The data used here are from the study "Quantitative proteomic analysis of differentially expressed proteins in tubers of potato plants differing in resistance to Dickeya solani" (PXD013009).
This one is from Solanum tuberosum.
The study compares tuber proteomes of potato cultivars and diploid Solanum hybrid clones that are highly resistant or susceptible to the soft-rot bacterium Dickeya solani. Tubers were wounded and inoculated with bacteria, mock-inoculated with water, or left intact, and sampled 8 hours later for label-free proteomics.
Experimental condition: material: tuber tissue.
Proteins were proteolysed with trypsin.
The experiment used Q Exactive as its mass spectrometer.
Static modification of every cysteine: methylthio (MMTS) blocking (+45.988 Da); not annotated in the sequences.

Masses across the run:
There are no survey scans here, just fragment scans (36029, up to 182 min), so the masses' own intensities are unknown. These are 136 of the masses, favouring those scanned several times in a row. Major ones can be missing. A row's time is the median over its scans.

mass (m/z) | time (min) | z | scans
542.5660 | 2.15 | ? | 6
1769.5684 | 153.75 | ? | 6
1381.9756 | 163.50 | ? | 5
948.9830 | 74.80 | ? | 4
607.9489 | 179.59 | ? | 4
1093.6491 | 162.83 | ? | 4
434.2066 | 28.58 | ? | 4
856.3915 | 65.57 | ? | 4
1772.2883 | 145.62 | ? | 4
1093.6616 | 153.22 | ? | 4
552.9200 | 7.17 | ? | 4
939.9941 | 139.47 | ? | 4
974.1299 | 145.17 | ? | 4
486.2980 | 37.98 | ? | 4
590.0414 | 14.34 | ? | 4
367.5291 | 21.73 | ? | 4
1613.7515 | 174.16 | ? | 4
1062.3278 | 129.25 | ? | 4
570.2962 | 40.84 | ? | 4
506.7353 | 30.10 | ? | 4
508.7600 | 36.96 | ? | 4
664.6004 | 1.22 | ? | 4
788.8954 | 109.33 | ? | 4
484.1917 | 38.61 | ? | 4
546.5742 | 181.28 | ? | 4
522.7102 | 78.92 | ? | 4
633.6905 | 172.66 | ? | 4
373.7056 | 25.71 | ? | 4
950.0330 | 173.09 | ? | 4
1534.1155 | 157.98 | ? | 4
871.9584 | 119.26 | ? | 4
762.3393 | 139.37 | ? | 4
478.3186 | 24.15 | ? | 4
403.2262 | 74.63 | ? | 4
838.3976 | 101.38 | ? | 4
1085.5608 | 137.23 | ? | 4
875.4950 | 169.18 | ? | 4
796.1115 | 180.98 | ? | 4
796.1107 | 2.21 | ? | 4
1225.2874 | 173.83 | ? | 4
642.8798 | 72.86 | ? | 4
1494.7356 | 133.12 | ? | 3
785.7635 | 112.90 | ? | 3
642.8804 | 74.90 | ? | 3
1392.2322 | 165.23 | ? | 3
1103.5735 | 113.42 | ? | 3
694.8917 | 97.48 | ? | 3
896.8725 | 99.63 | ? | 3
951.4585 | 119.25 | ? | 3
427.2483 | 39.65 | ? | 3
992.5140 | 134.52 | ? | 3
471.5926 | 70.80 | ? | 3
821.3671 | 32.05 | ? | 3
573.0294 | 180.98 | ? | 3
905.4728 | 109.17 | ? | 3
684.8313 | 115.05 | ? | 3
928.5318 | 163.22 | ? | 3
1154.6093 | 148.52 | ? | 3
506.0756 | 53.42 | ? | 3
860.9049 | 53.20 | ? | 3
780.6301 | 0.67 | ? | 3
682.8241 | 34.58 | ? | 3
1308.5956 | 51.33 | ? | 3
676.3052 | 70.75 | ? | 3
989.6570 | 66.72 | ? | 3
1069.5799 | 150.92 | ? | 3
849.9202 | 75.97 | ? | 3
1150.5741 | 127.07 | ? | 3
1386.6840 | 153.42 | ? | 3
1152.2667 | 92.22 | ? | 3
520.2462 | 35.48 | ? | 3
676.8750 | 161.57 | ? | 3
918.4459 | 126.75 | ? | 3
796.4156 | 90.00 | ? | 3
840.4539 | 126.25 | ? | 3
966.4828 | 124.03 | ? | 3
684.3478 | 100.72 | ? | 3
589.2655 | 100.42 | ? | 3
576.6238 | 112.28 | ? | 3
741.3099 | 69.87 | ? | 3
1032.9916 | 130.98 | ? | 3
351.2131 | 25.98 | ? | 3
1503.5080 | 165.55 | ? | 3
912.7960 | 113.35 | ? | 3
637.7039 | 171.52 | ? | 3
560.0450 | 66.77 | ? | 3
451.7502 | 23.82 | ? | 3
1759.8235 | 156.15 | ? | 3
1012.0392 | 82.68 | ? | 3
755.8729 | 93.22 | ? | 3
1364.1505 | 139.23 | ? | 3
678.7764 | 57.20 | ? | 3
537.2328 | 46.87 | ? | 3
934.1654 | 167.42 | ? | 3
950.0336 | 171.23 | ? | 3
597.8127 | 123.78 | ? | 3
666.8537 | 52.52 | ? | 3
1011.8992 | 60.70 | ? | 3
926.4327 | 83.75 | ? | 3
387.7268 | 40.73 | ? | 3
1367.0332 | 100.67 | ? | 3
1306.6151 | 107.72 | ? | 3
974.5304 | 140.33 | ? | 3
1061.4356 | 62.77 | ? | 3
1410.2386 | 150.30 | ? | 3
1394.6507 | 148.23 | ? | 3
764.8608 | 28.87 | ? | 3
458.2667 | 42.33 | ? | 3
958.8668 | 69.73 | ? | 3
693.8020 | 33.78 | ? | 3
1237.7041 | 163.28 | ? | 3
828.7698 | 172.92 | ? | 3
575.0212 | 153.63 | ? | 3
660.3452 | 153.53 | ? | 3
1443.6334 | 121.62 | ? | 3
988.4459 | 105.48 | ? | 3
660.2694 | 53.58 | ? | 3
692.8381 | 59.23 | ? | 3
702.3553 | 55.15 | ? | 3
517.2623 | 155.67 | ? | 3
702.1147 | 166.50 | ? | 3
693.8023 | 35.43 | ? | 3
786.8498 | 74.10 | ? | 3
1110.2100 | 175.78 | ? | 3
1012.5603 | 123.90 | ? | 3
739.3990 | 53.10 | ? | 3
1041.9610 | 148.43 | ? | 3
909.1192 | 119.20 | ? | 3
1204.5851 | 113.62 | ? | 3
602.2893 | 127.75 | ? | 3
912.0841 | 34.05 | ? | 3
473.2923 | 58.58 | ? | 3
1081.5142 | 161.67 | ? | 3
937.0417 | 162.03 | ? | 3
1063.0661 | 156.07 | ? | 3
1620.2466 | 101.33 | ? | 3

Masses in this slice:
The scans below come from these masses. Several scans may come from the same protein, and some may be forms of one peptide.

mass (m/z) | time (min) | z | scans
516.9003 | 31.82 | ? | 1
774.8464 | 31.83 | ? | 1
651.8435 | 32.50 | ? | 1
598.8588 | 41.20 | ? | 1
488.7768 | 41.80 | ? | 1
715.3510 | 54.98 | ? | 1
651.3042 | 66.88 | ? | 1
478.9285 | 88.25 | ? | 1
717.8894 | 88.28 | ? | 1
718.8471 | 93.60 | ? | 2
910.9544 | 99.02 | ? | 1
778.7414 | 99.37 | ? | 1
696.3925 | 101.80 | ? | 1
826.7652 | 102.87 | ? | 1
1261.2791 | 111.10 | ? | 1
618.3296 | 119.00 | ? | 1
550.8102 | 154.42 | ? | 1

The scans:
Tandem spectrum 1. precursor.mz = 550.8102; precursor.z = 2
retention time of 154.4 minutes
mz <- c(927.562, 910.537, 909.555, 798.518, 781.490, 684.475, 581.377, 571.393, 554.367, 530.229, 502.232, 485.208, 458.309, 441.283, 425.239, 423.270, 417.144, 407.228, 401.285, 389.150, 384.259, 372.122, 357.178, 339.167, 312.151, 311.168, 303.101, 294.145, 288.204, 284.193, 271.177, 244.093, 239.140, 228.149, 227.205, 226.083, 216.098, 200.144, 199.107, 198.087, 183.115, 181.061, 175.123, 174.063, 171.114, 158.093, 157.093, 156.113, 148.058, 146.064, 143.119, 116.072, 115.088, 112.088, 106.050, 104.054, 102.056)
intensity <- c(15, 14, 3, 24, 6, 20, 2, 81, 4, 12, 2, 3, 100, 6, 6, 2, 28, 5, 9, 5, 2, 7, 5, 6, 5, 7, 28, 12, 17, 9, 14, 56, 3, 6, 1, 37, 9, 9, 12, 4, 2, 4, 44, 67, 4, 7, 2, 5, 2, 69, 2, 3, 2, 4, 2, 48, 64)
Peptide: (+42.01)-MENLLGLLR [almost certain]
From: C2 domain-containing protein (KY290_019066, A0ABQ7VG06)
Fragment matches:
102.06	imm. E
104.05	imm. M
112.09	imm. R-NH3
143.12	internal-LG-CO
146.06	a1
158.09	y1-NH3
171.11	internal-LG
216.10	internal-EN-CO
226.08	internal-EN-H2O
244.09	internal-EN
271.18	y2-NH3
288.20	y2
303.10	b2
339.17	internal-ENL-H2O
357.18	internal-ENL
384.26	y3-NH3
389.15	a3
401.29	y3
417.14	b3
441.28	y4-NH3
458.31	y4
502.23	a4
530.23	b4
554.37	y5-NH3
571.39	y5
684.48	y6
781.49	y7-NH3
798.52	y7
909.56	y8-H2O
910.54	y8-NH3
927.56	y8

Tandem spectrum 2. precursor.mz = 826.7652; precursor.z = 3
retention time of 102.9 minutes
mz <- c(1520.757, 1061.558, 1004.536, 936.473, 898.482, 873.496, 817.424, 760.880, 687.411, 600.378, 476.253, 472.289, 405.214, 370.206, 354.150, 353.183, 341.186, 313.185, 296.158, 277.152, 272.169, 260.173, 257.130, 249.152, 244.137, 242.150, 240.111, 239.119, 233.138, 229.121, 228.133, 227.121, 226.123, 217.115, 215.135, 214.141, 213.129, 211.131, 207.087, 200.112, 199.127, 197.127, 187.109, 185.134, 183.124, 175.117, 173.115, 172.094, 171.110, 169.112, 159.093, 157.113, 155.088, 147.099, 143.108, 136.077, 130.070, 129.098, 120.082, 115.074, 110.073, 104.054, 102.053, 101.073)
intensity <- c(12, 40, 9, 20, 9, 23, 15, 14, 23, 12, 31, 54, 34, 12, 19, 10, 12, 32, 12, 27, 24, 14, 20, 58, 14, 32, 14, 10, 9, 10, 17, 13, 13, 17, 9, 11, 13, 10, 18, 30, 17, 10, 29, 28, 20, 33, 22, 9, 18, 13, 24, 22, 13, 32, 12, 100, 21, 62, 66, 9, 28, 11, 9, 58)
Peptide: YLQAIQQLGDTSVGMWSKPTVR [almost certain]
From: Pyruvate kinase (LOC102579422, M1A882)
Fragment matches:
104.05	imm. M
136.08	imm. Y
159.09	imm. W
175.12	y1
228.13	y4-NH3++
277.15	b2
313.19	internal-LQA
370.21	internal-IQQ
405.21	b3
472.29	y4
476.25	b4
600.38	y5
687.41	y6
760.88	y14++
817.42	y15++
873.50	y7
936.47	y17-H2O++
1004.54	y8
1061.56	y9
1520.76	y14

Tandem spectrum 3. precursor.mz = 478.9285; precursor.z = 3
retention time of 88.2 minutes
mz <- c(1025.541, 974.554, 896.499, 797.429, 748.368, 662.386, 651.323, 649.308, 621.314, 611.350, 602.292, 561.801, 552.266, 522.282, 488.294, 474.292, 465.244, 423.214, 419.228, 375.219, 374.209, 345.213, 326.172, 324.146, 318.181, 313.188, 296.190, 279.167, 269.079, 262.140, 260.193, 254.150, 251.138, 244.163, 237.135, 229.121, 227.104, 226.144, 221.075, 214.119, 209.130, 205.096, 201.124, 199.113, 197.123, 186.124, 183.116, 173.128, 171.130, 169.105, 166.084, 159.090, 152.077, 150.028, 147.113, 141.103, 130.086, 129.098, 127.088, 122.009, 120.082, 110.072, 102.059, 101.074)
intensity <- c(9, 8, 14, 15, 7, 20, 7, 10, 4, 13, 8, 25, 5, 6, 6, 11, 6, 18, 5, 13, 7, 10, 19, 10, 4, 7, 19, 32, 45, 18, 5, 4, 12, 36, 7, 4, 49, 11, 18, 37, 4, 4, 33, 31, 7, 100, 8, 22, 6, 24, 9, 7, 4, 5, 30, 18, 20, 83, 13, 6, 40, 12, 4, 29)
Peptide: NVVPEVWHVLDK [almost certain]
From: Glucose-6-phosphate isomerase (KY290_012414, A0ABQ7W606)
Fragment matches:
110.07	imm. H
130.09	y1-NH3
147.11	y1
159.09	imm. W
186.12	a2
214.12	b2
262.14	y2
313.19	b3
326.17	internal-VPE
423.21	internal-VWH
465.24	internal-HVLD
474.29	y4
522.28	internal-VWHV
561.80	y9++
611.35	y5
649.31	internal-PEVWH
797.43	y6
896.50	y7
1025.54	y8

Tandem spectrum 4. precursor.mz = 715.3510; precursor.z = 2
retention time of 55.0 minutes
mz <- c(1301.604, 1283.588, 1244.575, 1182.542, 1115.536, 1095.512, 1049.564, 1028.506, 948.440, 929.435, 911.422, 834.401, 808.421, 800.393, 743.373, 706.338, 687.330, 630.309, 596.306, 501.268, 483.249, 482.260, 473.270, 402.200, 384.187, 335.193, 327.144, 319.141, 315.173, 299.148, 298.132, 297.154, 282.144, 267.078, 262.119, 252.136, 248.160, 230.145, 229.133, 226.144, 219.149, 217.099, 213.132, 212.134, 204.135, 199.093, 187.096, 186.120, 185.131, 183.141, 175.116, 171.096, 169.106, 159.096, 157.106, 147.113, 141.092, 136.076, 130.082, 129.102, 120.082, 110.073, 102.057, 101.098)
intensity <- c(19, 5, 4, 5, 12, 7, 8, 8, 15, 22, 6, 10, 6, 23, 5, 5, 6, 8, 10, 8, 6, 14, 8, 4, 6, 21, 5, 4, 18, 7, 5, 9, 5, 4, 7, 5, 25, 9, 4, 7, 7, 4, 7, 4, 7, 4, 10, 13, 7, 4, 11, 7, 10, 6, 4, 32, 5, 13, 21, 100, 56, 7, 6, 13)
Peptide: KGESVEGFNFSTK [almost certain]
From: Glucose-6-phosphate isomerase (KY290_012414, A0ABQ7W606)
Fragment matches:
120.08	imm. F
129.10	y1-H2O
147.11	y1
248.16	y2
262.12	internal-FN
297.15	b3-H2O
319.14	internal-GFN
335.19	y3
384.19	b4-H2O
402.20	b4
473.27	a5
482.26	y4
501.27	b5
596.31	y5
630.31	b6
687.33	b7
706.34	prec-H2O++
743.37	y6
800.39	y7
834.40	b8
911.42	y8-H2O
929.44	y8
948.44	b9
1028.51	y9
1095.51	b10
1115.54	y10
1182.54	b11
1244.58	y11
1283.59	b12
1301.60	y12

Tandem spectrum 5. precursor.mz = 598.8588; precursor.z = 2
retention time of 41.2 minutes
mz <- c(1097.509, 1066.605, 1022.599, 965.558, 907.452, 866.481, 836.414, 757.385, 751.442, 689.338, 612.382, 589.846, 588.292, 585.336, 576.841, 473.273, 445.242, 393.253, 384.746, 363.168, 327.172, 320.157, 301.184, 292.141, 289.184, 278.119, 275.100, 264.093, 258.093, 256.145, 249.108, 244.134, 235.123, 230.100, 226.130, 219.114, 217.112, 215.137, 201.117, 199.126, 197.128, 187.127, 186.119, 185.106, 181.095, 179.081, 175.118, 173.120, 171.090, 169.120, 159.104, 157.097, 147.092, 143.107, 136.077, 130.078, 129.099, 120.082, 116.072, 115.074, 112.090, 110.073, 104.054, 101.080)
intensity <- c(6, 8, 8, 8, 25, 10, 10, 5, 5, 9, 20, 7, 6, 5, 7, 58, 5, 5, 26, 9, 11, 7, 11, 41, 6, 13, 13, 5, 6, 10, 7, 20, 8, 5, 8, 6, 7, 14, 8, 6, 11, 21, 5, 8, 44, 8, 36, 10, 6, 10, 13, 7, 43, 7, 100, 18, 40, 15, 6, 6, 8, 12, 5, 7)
Peptide: ITVDRPVIQR [highly likely]
From: U-box domain-containing protein (KY290_015471, A0ABQ7VSN6)
Fragment matches:
175.12	y1
197.13	b2-H2O
215.14	b2
384.75	y6++
585.34	b5
612.38	y5
866.48	y7-NH3
965.56	y8-NH3
1022.60	b9
1066.61	y9-NH3

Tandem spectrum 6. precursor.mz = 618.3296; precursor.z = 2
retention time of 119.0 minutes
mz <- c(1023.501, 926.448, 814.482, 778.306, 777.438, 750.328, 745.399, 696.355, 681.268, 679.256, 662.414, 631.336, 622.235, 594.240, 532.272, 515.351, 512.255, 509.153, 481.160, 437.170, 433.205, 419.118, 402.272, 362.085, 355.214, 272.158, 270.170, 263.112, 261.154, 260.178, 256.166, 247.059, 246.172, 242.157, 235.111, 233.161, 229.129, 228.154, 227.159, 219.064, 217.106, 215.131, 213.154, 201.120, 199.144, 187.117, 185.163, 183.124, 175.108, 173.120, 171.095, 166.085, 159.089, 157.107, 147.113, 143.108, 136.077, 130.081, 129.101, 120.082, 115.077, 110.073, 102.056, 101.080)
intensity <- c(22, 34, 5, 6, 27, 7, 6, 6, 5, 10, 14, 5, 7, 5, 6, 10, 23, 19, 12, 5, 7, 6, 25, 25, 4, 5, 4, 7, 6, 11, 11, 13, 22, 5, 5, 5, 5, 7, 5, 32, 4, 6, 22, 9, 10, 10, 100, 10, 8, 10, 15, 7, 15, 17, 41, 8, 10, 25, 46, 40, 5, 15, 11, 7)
Peptide: VIPCDFIGVVK [almost certain]
From: Glucose-6-phosphate isomerase (KY290_012414, A0ABQ7W606)
Fragment matches:
120.08	imm. F
129.10	y1-H2O
147.11	y1
185.16	a2
256.17	internal-GVV
362.09	internal-PCD
402.27	y4
509.15	internal-PCDF
512.26	y9++
515.35	y5
622.24	internal-PCDFI
679.26	internal-PCDFIG
926.45	y8
1023.50	y9

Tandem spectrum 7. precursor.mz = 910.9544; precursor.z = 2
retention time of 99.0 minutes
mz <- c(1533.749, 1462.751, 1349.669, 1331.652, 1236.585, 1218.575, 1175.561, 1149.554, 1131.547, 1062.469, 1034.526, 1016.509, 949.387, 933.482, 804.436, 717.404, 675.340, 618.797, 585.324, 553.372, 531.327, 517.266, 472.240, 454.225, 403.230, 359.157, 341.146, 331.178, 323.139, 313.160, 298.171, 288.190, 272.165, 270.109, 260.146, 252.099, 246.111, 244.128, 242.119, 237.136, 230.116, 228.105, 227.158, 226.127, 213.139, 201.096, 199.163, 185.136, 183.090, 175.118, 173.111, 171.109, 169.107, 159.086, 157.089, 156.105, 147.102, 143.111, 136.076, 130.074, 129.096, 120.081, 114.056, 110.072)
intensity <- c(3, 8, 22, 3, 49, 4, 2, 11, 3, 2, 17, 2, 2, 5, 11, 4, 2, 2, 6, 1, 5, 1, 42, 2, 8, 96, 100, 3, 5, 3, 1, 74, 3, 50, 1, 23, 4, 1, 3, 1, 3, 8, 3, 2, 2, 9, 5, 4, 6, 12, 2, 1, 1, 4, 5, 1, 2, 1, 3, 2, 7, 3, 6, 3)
Peptide: (+42.01)-ASSALISDTESWKDLR [almost certain]
From: Glucose-6-phosphate isomerase (KY290_012414, A0ABQ7W606)
Fragment matches:
114.06	b1
175.12	y1
244.13	internal-KD
270.11	b3-H2O
341.15	b4-H2O
359.16	b4
403.23	y3
454.23	b5-H2O
472.24	b5
531.33	y4
585.32	b6
618.80	y10++
675.34	y11++
717.40	y5
804.44	y6
933.48	y7
1016.51	y8-H2O
1034.53	y8
1131.55	y9-H2O
1149.55	y9
1218.58	y10-H2O
1236.59	y10
1331.65	y11-H2O
1349.67	y11
1462.75	y12

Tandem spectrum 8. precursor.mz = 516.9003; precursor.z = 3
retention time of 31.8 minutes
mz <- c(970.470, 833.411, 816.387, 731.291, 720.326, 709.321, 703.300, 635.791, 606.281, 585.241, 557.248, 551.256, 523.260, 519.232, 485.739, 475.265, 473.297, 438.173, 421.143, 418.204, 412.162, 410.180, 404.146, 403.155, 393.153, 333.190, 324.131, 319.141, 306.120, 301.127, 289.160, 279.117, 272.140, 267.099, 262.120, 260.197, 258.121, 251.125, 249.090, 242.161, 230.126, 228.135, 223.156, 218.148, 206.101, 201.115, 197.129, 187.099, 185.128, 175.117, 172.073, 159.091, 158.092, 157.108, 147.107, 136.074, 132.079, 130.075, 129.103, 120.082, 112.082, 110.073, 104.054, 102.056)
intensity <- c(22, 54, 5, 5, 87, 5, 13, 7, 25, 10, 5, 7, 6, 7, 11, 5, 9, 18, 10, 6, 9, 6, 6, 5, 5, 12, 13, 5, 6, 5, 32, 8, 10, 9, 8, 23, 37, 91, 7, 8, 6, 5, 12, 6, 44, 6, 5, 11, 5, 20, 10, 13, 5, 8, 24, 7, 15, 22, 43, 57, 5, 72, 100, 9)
Peptide: MFNGEHINSTENR [almost certain]
From: Glucose-6-phosphate isomerase (KY290_012414, A0ABQ7W606)
Fragment matches:
102.06	imm. E
104.05	imm. M
110.07	imm. H
120.08	imm. F
157.11	y1-H2O
158.09	y1-NH3
172.07	internal-NG
175.12	y1
228.14	internal-IN
251.13	a2
262.12	internal-FN
272.14	y2-NH3
279.12	b2
289.16	y2
306.12	internal-GEH-H2O
319.14	internal-FNG
324.13	internal-GEH
393.15	b3
418.20	y3
438.17	internal-NGEH
485.74	y8++
557.25	b10-H2O++
606.28	y5
635.79	y11++
703.30	y6-NH3
709.32	y12++
720.33	y6
816.39	y7-NH3
833.41	y7
970.47	y8

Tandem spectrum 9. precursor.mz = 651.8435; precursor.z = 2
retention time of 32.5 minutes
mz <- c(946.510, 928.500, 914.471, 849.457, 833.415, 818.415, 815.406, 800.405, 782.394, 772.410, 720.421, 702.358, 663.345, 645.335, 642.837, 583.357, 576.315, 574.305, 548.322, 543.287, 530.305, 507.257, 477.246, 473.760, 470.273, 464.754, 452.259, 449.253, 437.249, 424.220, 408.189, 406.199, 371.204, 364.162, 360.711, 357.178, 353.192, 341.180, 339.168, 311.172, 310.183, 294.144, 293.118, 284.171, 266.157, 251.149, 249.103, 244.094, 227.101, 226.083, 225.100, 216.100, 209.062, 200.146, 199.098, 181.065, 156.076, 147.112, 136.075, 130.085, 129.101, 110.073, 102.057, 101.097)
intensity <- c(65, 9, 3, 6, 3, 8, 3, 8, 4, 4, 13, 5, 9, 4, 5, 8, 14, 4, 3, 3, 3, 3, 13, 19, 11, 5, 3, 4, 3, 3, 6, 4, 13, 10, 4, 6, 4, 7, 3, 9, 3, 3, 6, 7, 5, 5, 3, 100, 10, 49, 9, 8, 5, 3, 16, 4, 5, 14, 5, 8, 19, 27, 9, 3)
Peptide: ENIPEHLVSHK [almost certain]
From: Glucose-6-phosphate isomerase (KY290_012414, A0ABQ7W606)
Fragment matches:
102.06	a1
110.07	imm. H
129.10	y1-H2O
130.09	y1-NH3
147.11	y1
216.10	a2
225.10	internal-SH
226.08	b2-H2O
227.10	internal-PE
244.09	b2
251.15	internal-HL
284.17	y2
339.17	b3-H2O
353.19	y3-H2O
357.18	b3
360.71	y6++
364.16	internal-PEH
371.20	y3
437.25	internal-HLVS
452.26	y4-H2O
464.75	y8-H2O++
470.27	y4
473.76	y8++
477.25	internal-IPEH
530.31	y9++
576.32	internal-PEHLV
583.36	y5
642.84	prec-H2O++
663.35	internal-PEHLVS
720.42	y6
815.41	b7-H2O
833.42	b7
849.46	y7
914.47	b8-H2O
928.50	y8-H2O
946.51	y8

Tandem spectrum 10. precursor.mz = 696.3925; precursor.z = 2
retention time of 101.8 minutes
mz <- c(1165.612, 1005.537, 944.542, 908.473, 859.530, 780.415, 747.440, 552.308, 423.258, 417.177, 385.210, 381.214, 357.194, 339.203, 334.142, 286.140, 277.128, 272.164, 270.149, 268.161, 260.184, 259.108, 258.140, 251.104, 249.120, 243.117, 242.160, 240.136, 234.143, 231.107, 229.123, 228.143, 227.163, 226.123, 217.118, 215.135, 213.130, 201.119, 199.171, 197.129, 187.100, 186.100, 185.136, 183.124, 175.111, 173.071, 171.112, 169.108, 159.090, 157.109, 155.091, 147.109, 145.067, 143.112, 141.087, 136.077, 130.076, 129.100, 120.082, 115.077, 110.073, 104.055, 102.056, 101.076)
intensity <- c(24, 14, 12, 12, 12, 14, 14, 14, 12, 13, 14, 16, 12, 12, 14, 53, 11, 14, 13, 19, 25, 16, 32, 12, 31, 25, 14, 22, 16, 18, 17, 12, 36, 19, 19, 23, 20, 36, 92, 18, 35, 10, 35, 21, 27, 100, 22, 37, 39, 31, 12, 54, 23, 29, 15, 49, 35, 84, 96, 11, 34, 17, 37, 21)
Peptide: LLSGLQDIEYLK [highly likely]
From: Glycoside hydrolase 123 catalytic domain-containing protein (KY290_022728, A0ABQ7V897)
Fragment matches:
102.06	imm. E
136.08	imm. Y
423.26	y3
552.31	y4
780.42	y6
908.47	y7
1165.61	y10

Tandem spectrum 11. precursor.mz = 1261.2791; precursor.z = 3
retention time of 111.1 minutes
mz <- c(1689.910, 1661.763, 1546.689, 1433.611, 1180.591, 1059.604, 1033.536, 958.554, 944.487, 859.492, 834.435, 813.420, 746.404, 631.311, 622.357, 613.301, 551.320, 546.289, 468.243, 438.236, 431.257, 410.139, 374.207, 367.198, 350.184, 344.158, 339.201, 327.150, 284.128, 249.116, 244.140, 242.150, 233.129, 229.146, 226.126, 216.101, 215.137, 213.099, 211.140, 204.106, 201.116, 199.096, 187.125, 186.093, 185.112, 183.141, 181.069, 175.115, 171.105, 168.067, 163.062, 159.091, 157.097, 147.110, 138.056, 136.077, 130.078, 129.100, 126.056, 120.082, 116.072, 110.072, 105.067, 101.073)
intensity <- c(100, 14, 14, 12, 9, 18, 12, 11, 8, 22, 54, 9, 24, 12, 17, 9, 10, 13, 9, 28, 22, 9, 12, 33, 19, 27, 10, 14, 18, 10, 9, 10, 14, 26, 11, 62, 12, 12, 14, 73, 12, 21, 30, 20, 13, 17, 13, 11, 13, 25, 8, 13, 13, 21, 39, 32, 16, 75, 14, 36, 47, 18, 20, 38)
Peptide: SQQPIYLKDEVVNNHDELMSNFFAQPDALAYGK [highly likely]
From: Glucose-6-phosphate isomerase (KY290_012414, A0ABQ7W606)
Fragment matches:
110.07	imm. H
120.08	imm. F
136.08	imm. Y
147.11	y1
216.10	b2
339.20	internal-QPI
344.16	b3
367.20	y3
374.21	internal-PIY
438.24	y4
468.24	internal-PDALA
551.32	y5
622.36	y6
631.31	internal-PDALAY
813.42	b7-NH3
834.44	y8
944.49	y9-H2O
1033.54	y10
1180.59	y11

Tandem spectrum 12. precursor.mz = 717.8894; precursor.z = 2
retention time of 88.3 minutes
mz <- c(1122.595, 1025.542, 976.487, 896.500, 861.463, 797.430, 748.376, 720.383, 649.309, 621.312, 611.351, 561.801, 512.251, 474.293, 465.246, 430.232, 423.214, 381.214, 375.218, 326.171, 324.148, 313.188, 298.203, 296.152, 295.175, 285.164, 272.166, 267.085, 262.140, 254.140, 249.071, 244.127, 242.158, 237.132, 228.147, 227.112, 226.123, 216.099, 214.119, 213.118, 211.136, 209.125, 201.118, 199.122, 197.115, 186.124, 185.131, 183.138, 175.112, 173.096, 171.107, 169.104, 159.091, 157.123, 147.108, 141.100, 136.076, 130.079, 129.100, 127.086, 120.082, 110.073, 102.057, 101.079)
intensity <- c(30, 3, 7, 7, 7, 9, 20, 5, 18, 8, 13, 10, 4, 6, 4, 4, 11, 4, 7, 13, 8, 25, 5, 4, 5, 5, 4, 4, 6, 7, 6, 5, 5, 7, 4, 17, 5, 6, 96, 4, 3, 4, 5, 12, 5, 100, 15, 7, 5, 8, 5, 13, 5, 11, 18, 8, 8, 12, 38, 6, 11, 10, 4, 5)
The same neutral mass as scan 3, at another charge and at about the same time. Recurring here: scan 3's b3, y2, y4, y5, y6, y7, y8 and y9++.
Peptide: NVVPEVWHVLDK [almost certain]
From: Glucose-6-phosphate isomerase (KY290_012414, A0ABQ7W606)
Fragment matches:
102.06	imm. E
110.07	imm. H
159.09	imm. W
186.12	a2
214.12	b2
244.13	y2-H2O
262.14	y2
295.18	b3-H2O
296.15	internal-WH-CO
313.19	b3
324.15	internal-WH
326.17	internal-VPE
423.21	internal-VWH
465.25	internal-HVLD
474.29	y4
512.25	internal-PEVW
561.80	y9++
611.35	y5
649.31	internal-PEVWH
748.38	internal-PEVWHV
797.43	y6
896.50	y7
1025.54	y8
1122.60	y9

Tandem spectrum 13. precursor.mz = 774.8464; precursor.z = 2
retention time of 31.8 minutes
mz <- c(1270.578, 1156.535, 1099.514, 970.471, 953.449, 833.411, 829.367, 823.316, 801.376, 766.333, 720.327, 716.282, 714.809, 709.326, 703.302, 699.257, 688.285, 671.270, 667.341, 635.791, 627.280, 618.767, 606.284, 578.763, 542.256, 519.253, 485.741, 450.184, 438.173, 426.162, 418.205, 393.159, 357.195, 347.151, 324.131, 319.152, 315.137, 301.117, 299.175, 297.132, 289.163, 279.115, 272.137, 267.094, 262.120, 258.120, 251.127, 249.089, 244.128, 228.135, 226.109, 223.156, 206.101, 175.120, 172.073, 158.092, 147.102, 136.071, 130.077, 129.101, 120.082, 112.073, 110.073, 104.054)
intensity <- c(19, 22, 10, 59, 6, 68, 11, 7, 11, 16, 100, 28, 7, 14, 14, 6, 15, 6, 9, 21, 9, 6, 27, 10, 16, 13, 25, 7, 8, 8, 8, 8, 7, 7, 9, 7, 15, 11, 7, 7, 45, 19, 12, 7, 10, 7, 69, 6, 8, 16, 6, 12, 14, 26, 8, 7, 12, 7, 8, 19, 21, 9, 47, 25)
Same neutral mass as scan 8, at another charge and at about the same time. Recurring here: scan 8's y3, y5, y6, y7, y8, y8++, y11++ and y12++.
Peptide: MFNGEHINSTENR [almost certain]
From: Glucose-6-phosphate isomerase (KY290_012414, A0ABQ7W606)
Fragment matches:
104.05	imm. M
110.07	imm. H
120.08	imm. F
158.09	y1-NH3
172.07	internal-NG
175.12	y1
228.14	internal-IN
262.12	internal-FN
272.14	y2-NH3
279.12	b2
289.16	y2
324.13	internal-GEH
393.16	b3
418.21	y3
438.17	internal-NGEH
450.18	b4
485.74	y8++
519.25	y4
606.28	y5
627.28	y11-NH3++
635.79	y11++
688.29	a6
699.26	b6-NH3
703.30	y6-NH3
709.33	y12++
716.28	b6
720.33	y6
766.33	prec-NH3++
801.38	a7
829.37	b7
833.41	y7
953.45	y8-NH3
970.47	y8
1099.51	y9
1156.54	y10
1270.58	y11

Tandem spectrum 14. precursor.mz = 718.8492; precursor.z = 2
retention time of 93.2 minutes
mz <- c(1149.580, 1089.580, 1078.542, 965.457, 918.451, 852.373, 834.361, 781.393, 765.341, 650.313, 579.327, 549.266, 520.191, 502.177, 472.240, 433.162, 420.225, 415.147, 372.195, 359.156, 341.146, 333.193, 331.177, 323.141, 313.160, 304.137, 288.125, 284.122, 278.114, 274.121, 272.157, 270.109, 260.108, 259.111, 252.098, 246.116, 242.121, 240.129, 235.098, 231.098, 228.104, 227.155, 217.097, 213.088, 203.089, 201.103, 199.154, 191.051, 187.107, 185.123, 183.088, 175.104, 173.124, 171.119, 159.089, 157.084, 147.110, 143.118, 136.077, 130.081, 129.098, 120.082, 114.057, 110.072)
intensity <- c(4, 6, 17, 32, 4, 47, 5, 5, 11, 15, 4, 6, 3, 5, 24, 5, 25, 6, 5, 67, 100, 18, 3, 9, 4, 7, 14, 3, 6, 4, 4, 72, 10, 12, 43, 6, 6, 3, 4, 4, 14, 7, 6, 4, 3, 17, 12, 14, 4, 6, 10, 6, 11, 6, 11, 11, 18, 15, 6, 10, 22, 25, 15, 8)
Compared with scan 7, the neutral mass is about 384.21 Da lighter. The peaks in common include scan 7's b1, b4 and b5. Moved by the same mass: that scan's y5 to 333.19 (y2 here), y6 to 420.23 (y3 here), y7 to 549.27 (y4 here), y8 to 650.31 (y5 here), y9 to 765.34 (y6 here).
Peptide: (+42.01)-ASSALISDTESWK [almost certain]
From: Glucose-6-phosphate isomerase (KY290_012414, A0ABQ7W606)
Fragment matches:
114.06	b1
213.09	internal-TE-H2O
231.10	internal-TE
270.11	b3-H2O
274.12	internal-SW
333.19	y2
341.15	b4-H2O
359.16	b4
420.23	y3
472.24	b5
549.27	y4
650.31	y5
765.34	y6
834.36	y7-H2O
852.37	y7
965.46	y8
1078.54	y9
1149.58	y10

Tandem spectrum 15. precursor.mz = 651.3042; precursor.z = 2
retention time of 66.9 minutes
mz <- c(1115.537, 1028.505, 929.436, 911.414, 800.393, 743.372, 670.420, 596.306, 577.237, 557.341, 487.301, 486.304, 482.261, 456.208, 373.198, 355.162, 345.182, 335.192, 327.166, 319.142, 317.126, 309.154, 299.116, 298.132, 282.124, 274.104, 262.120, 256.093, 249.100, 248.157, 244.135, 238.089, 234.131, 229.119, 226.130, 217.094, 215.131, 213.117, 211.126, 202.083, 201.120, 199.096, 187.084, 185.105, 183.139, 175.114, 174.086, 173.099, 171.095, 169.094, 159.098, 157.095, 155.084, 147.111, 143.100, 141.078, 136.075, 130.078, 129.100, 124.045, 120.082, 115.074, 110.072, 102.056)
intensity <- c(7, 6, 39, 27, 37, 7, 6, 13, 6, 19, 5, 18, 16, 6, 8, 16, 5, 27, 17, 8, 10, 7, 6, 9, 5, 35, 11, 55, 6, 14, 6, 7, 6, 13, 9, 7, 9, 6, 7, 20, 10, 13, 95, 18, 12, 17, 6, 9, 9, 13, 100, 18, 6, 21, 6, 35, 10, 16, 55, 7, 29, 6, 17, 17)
Relative to scan 4, this peptide measures about 128.09 Da lighter. The peaks in common include scan 4's y3, y4, y5, y6, y7, y8, y9 and y10. Shifted by that mass: that scan's b4 to 274.10 (b3 here).
Peptide: GESVEGFNFSTK [almost certain]
From: Glucose-6-phosphate isomerase (KY290_012414, A0ABQ7W606)
Fragment matches:
102.06	imm. E
120.08	imm. F
129.10	y1-H2O
147.11	y1
256.09	b3-H2O
274.10	b3
319.14	internal-GFN
335.19	y3
355.16	b4-H2O
482.26	y4
596.31	y5
743.37	y6
800.39	y7
929.44	y8
1028.51	y9
1115.54	y10

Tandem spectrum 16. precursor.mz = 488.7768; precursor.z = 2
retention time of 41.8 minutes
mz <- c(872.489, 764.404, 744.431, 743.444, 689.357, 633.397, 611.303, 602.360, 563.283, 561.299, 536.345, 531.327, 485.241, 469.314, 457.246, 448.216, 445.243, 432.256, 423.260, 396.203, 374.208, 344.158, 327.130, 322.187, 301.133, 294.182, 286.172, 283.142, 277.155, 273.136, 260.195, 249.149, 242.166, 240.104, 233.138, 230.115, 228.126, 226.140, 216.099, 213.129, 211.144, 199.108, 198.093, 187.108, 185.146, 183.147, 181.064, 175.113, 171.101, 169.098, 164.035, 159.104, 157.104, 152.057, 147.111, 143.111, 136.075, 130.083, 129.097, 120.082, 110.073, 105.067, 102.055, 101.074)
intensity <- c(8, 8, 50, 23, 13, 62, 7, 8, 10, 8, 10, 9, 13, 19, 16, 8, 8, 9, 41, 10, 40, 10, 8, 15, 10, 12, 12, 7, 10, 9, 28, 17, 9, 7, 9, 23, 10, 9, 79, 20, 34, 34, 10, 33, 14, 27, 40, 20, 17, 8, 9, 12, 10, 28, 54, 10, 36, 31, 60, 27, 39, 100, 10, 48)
Relative to scan 11, this peptide measures about 2805.28 Da lighter. Shared peaks include scan 11's b2, b3 and y1.
Peptide: SQQPIYLK [almost certain]
From: Glucose-6-phosphate isomerase (KY290_012414, A0ABQ7W606)
Fragment matches:
136.08	imm. Y
147.11	y1
216.10	b2
260.20	y2
327.13	b3-NH3
344.16	b3
374.21	internal-PIY
423.26	y3
536.35	y4
633.40	y5
744.43	y6-NH3
872.49	y7-NH3

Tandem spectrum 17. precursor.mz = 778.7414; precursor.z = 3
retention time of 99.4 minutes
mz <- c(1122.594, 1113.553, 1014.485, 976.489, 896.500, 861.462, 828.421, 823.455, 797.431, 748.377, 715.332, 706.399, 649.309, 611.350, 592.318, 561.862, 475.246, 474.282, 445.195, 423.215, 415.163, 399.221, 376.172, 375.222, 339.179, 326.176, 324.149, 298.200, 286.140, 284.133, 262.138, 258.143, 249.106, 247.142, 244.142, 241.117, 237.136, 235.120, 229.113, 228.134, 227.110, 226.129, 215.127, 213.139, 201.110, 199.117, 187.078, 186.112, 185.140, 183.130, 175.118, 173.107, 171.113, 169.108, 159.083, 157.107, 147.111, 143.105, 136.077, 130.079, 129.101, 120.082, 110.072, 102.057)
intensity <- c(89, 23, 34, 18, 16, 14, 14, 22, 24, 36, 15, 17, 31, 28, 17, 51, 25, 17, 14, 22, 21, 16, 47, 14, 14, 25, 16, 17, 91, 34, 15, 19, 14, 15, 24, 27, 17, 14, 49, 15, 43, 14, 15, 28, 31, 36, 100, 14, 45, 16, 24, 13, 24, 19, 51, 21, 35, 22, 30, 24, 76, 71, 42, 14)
Compared with scan 12, the neutral mass is about 899.44 Da heavier. Recurring here: scan 12's y2, y5, y6, y7 and y9. Shifted by that mass: scan 12's b2 to 1113.55 (b11 here).
Peptide: DAVINSDGKNVVPEVWHVLDK [almost certain]
From: Glucose-6-phosphate isomerase (KY290_012414, A0ABQ7W606)
Fragment matches:
110.07	imm. H
129.10	y1-H2O
147.11	y1
258.14	a3
262.14	y2
286.14	b3
375.22	y3
399.22	b4
423.22	internal-VWH
611.35	y5
649.31	internal-PEVWH
715.33	b7
748.38	internal-PEVWHV
797.43	y6
896.50	y7
1014.49	b10
1113.55	b11
1122.59	y9

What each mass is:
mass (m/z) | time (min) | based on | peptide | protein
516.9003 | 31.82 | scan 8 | MFNGEHINSTENR | Glucose-6-phosphate isomerase (A0ABQ7W606)
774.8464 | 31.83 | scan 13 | MFNGEHINSTENR | Glucose-6-phosphate isomerase (A0ABQ7W606)
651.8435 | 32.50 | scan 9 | ENIPEHLVSHK | Glucose-6-phosphate isomerase (A0ABQ7W606)
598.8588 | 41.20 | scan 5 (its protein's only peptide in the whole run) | ITVDRPVIQR | U-box domain-containing protein (A0ABQ7VSN6) (rests on one peptide)
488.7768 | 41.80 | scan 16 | SQQPIYLK | Glucose-6-phosphate isomerase (A0ABQ7W606)
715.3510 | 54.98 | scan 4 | KGESVEGFNFSTK | Glucose-6-phosphate isomerase (A0ABQ7W606)
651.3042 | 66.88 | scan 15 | GESVEGFNFSTK | Glucose-6-phosphate isomerase (A0ABQ7W606)
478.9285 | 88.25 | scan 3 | NVVPEVWHVLDK | Glucose-6-phosphate isomerase (A0ABQ7W606)
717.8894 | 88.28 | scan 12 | NVVPEVWHVLDK | Glucose-6-phosphate isomerase (A0ABQ7W606)
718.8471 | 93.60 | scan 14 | (+42.01)-ASSALISDTESWK | Glucose-6-phosphate isomerase (A0ABQ7W606)
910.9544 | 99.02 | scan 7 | (+42.01)-ASSALISDTESWKDLR | Glucose-6-phosphate isomerase (A0ABQ7W606)
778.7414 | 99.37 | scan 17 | DAVINSDGKNVVPEVWHVLDK | Glucose-6-phosphate isomerase (A0ABQ7W606)
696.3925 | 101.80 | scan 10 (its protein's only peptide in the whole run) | LLSGLQDIEYLK | Glycoside hydrolase 123 catalytic domain-containing protein (A0ABQ7V897) (rests on one peptide)
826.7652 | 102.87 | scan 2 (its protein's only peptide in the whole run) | YLQAIQQLGDTSVGMWSKPTVR | Pyruvate kinase (M1A882) (rests on one peptide)
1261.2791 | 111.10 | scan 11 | SQQPIYLKDEVVNNHDELMSNFFAQPDALAYGK | Glucose-6-phosphate isomerase (A0ABQ7W606)
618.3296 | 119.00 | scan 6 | VIPCDFIGVVK | Glucose-6-phosphate isomerase (A0ABQ7W606)
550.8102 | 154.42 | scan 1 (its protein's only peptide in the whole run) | (+42.01)-MENLLGLLR | C2 domain-containing protein (A0ABQ7VG06) (rests on one peptide)

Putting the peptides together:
- Scans 3, 4, 6, 7, 8, 9, 11, 12, 13, 14, 15, 16 and 17: 11 peptides of Glucose-6-phosphate isomerase (KY290_012414, A0ABQ7W606). These scans cover residues 2-17, 81-93, 105-125, 402-445, 453-463 and 532-544 of its 568 residues.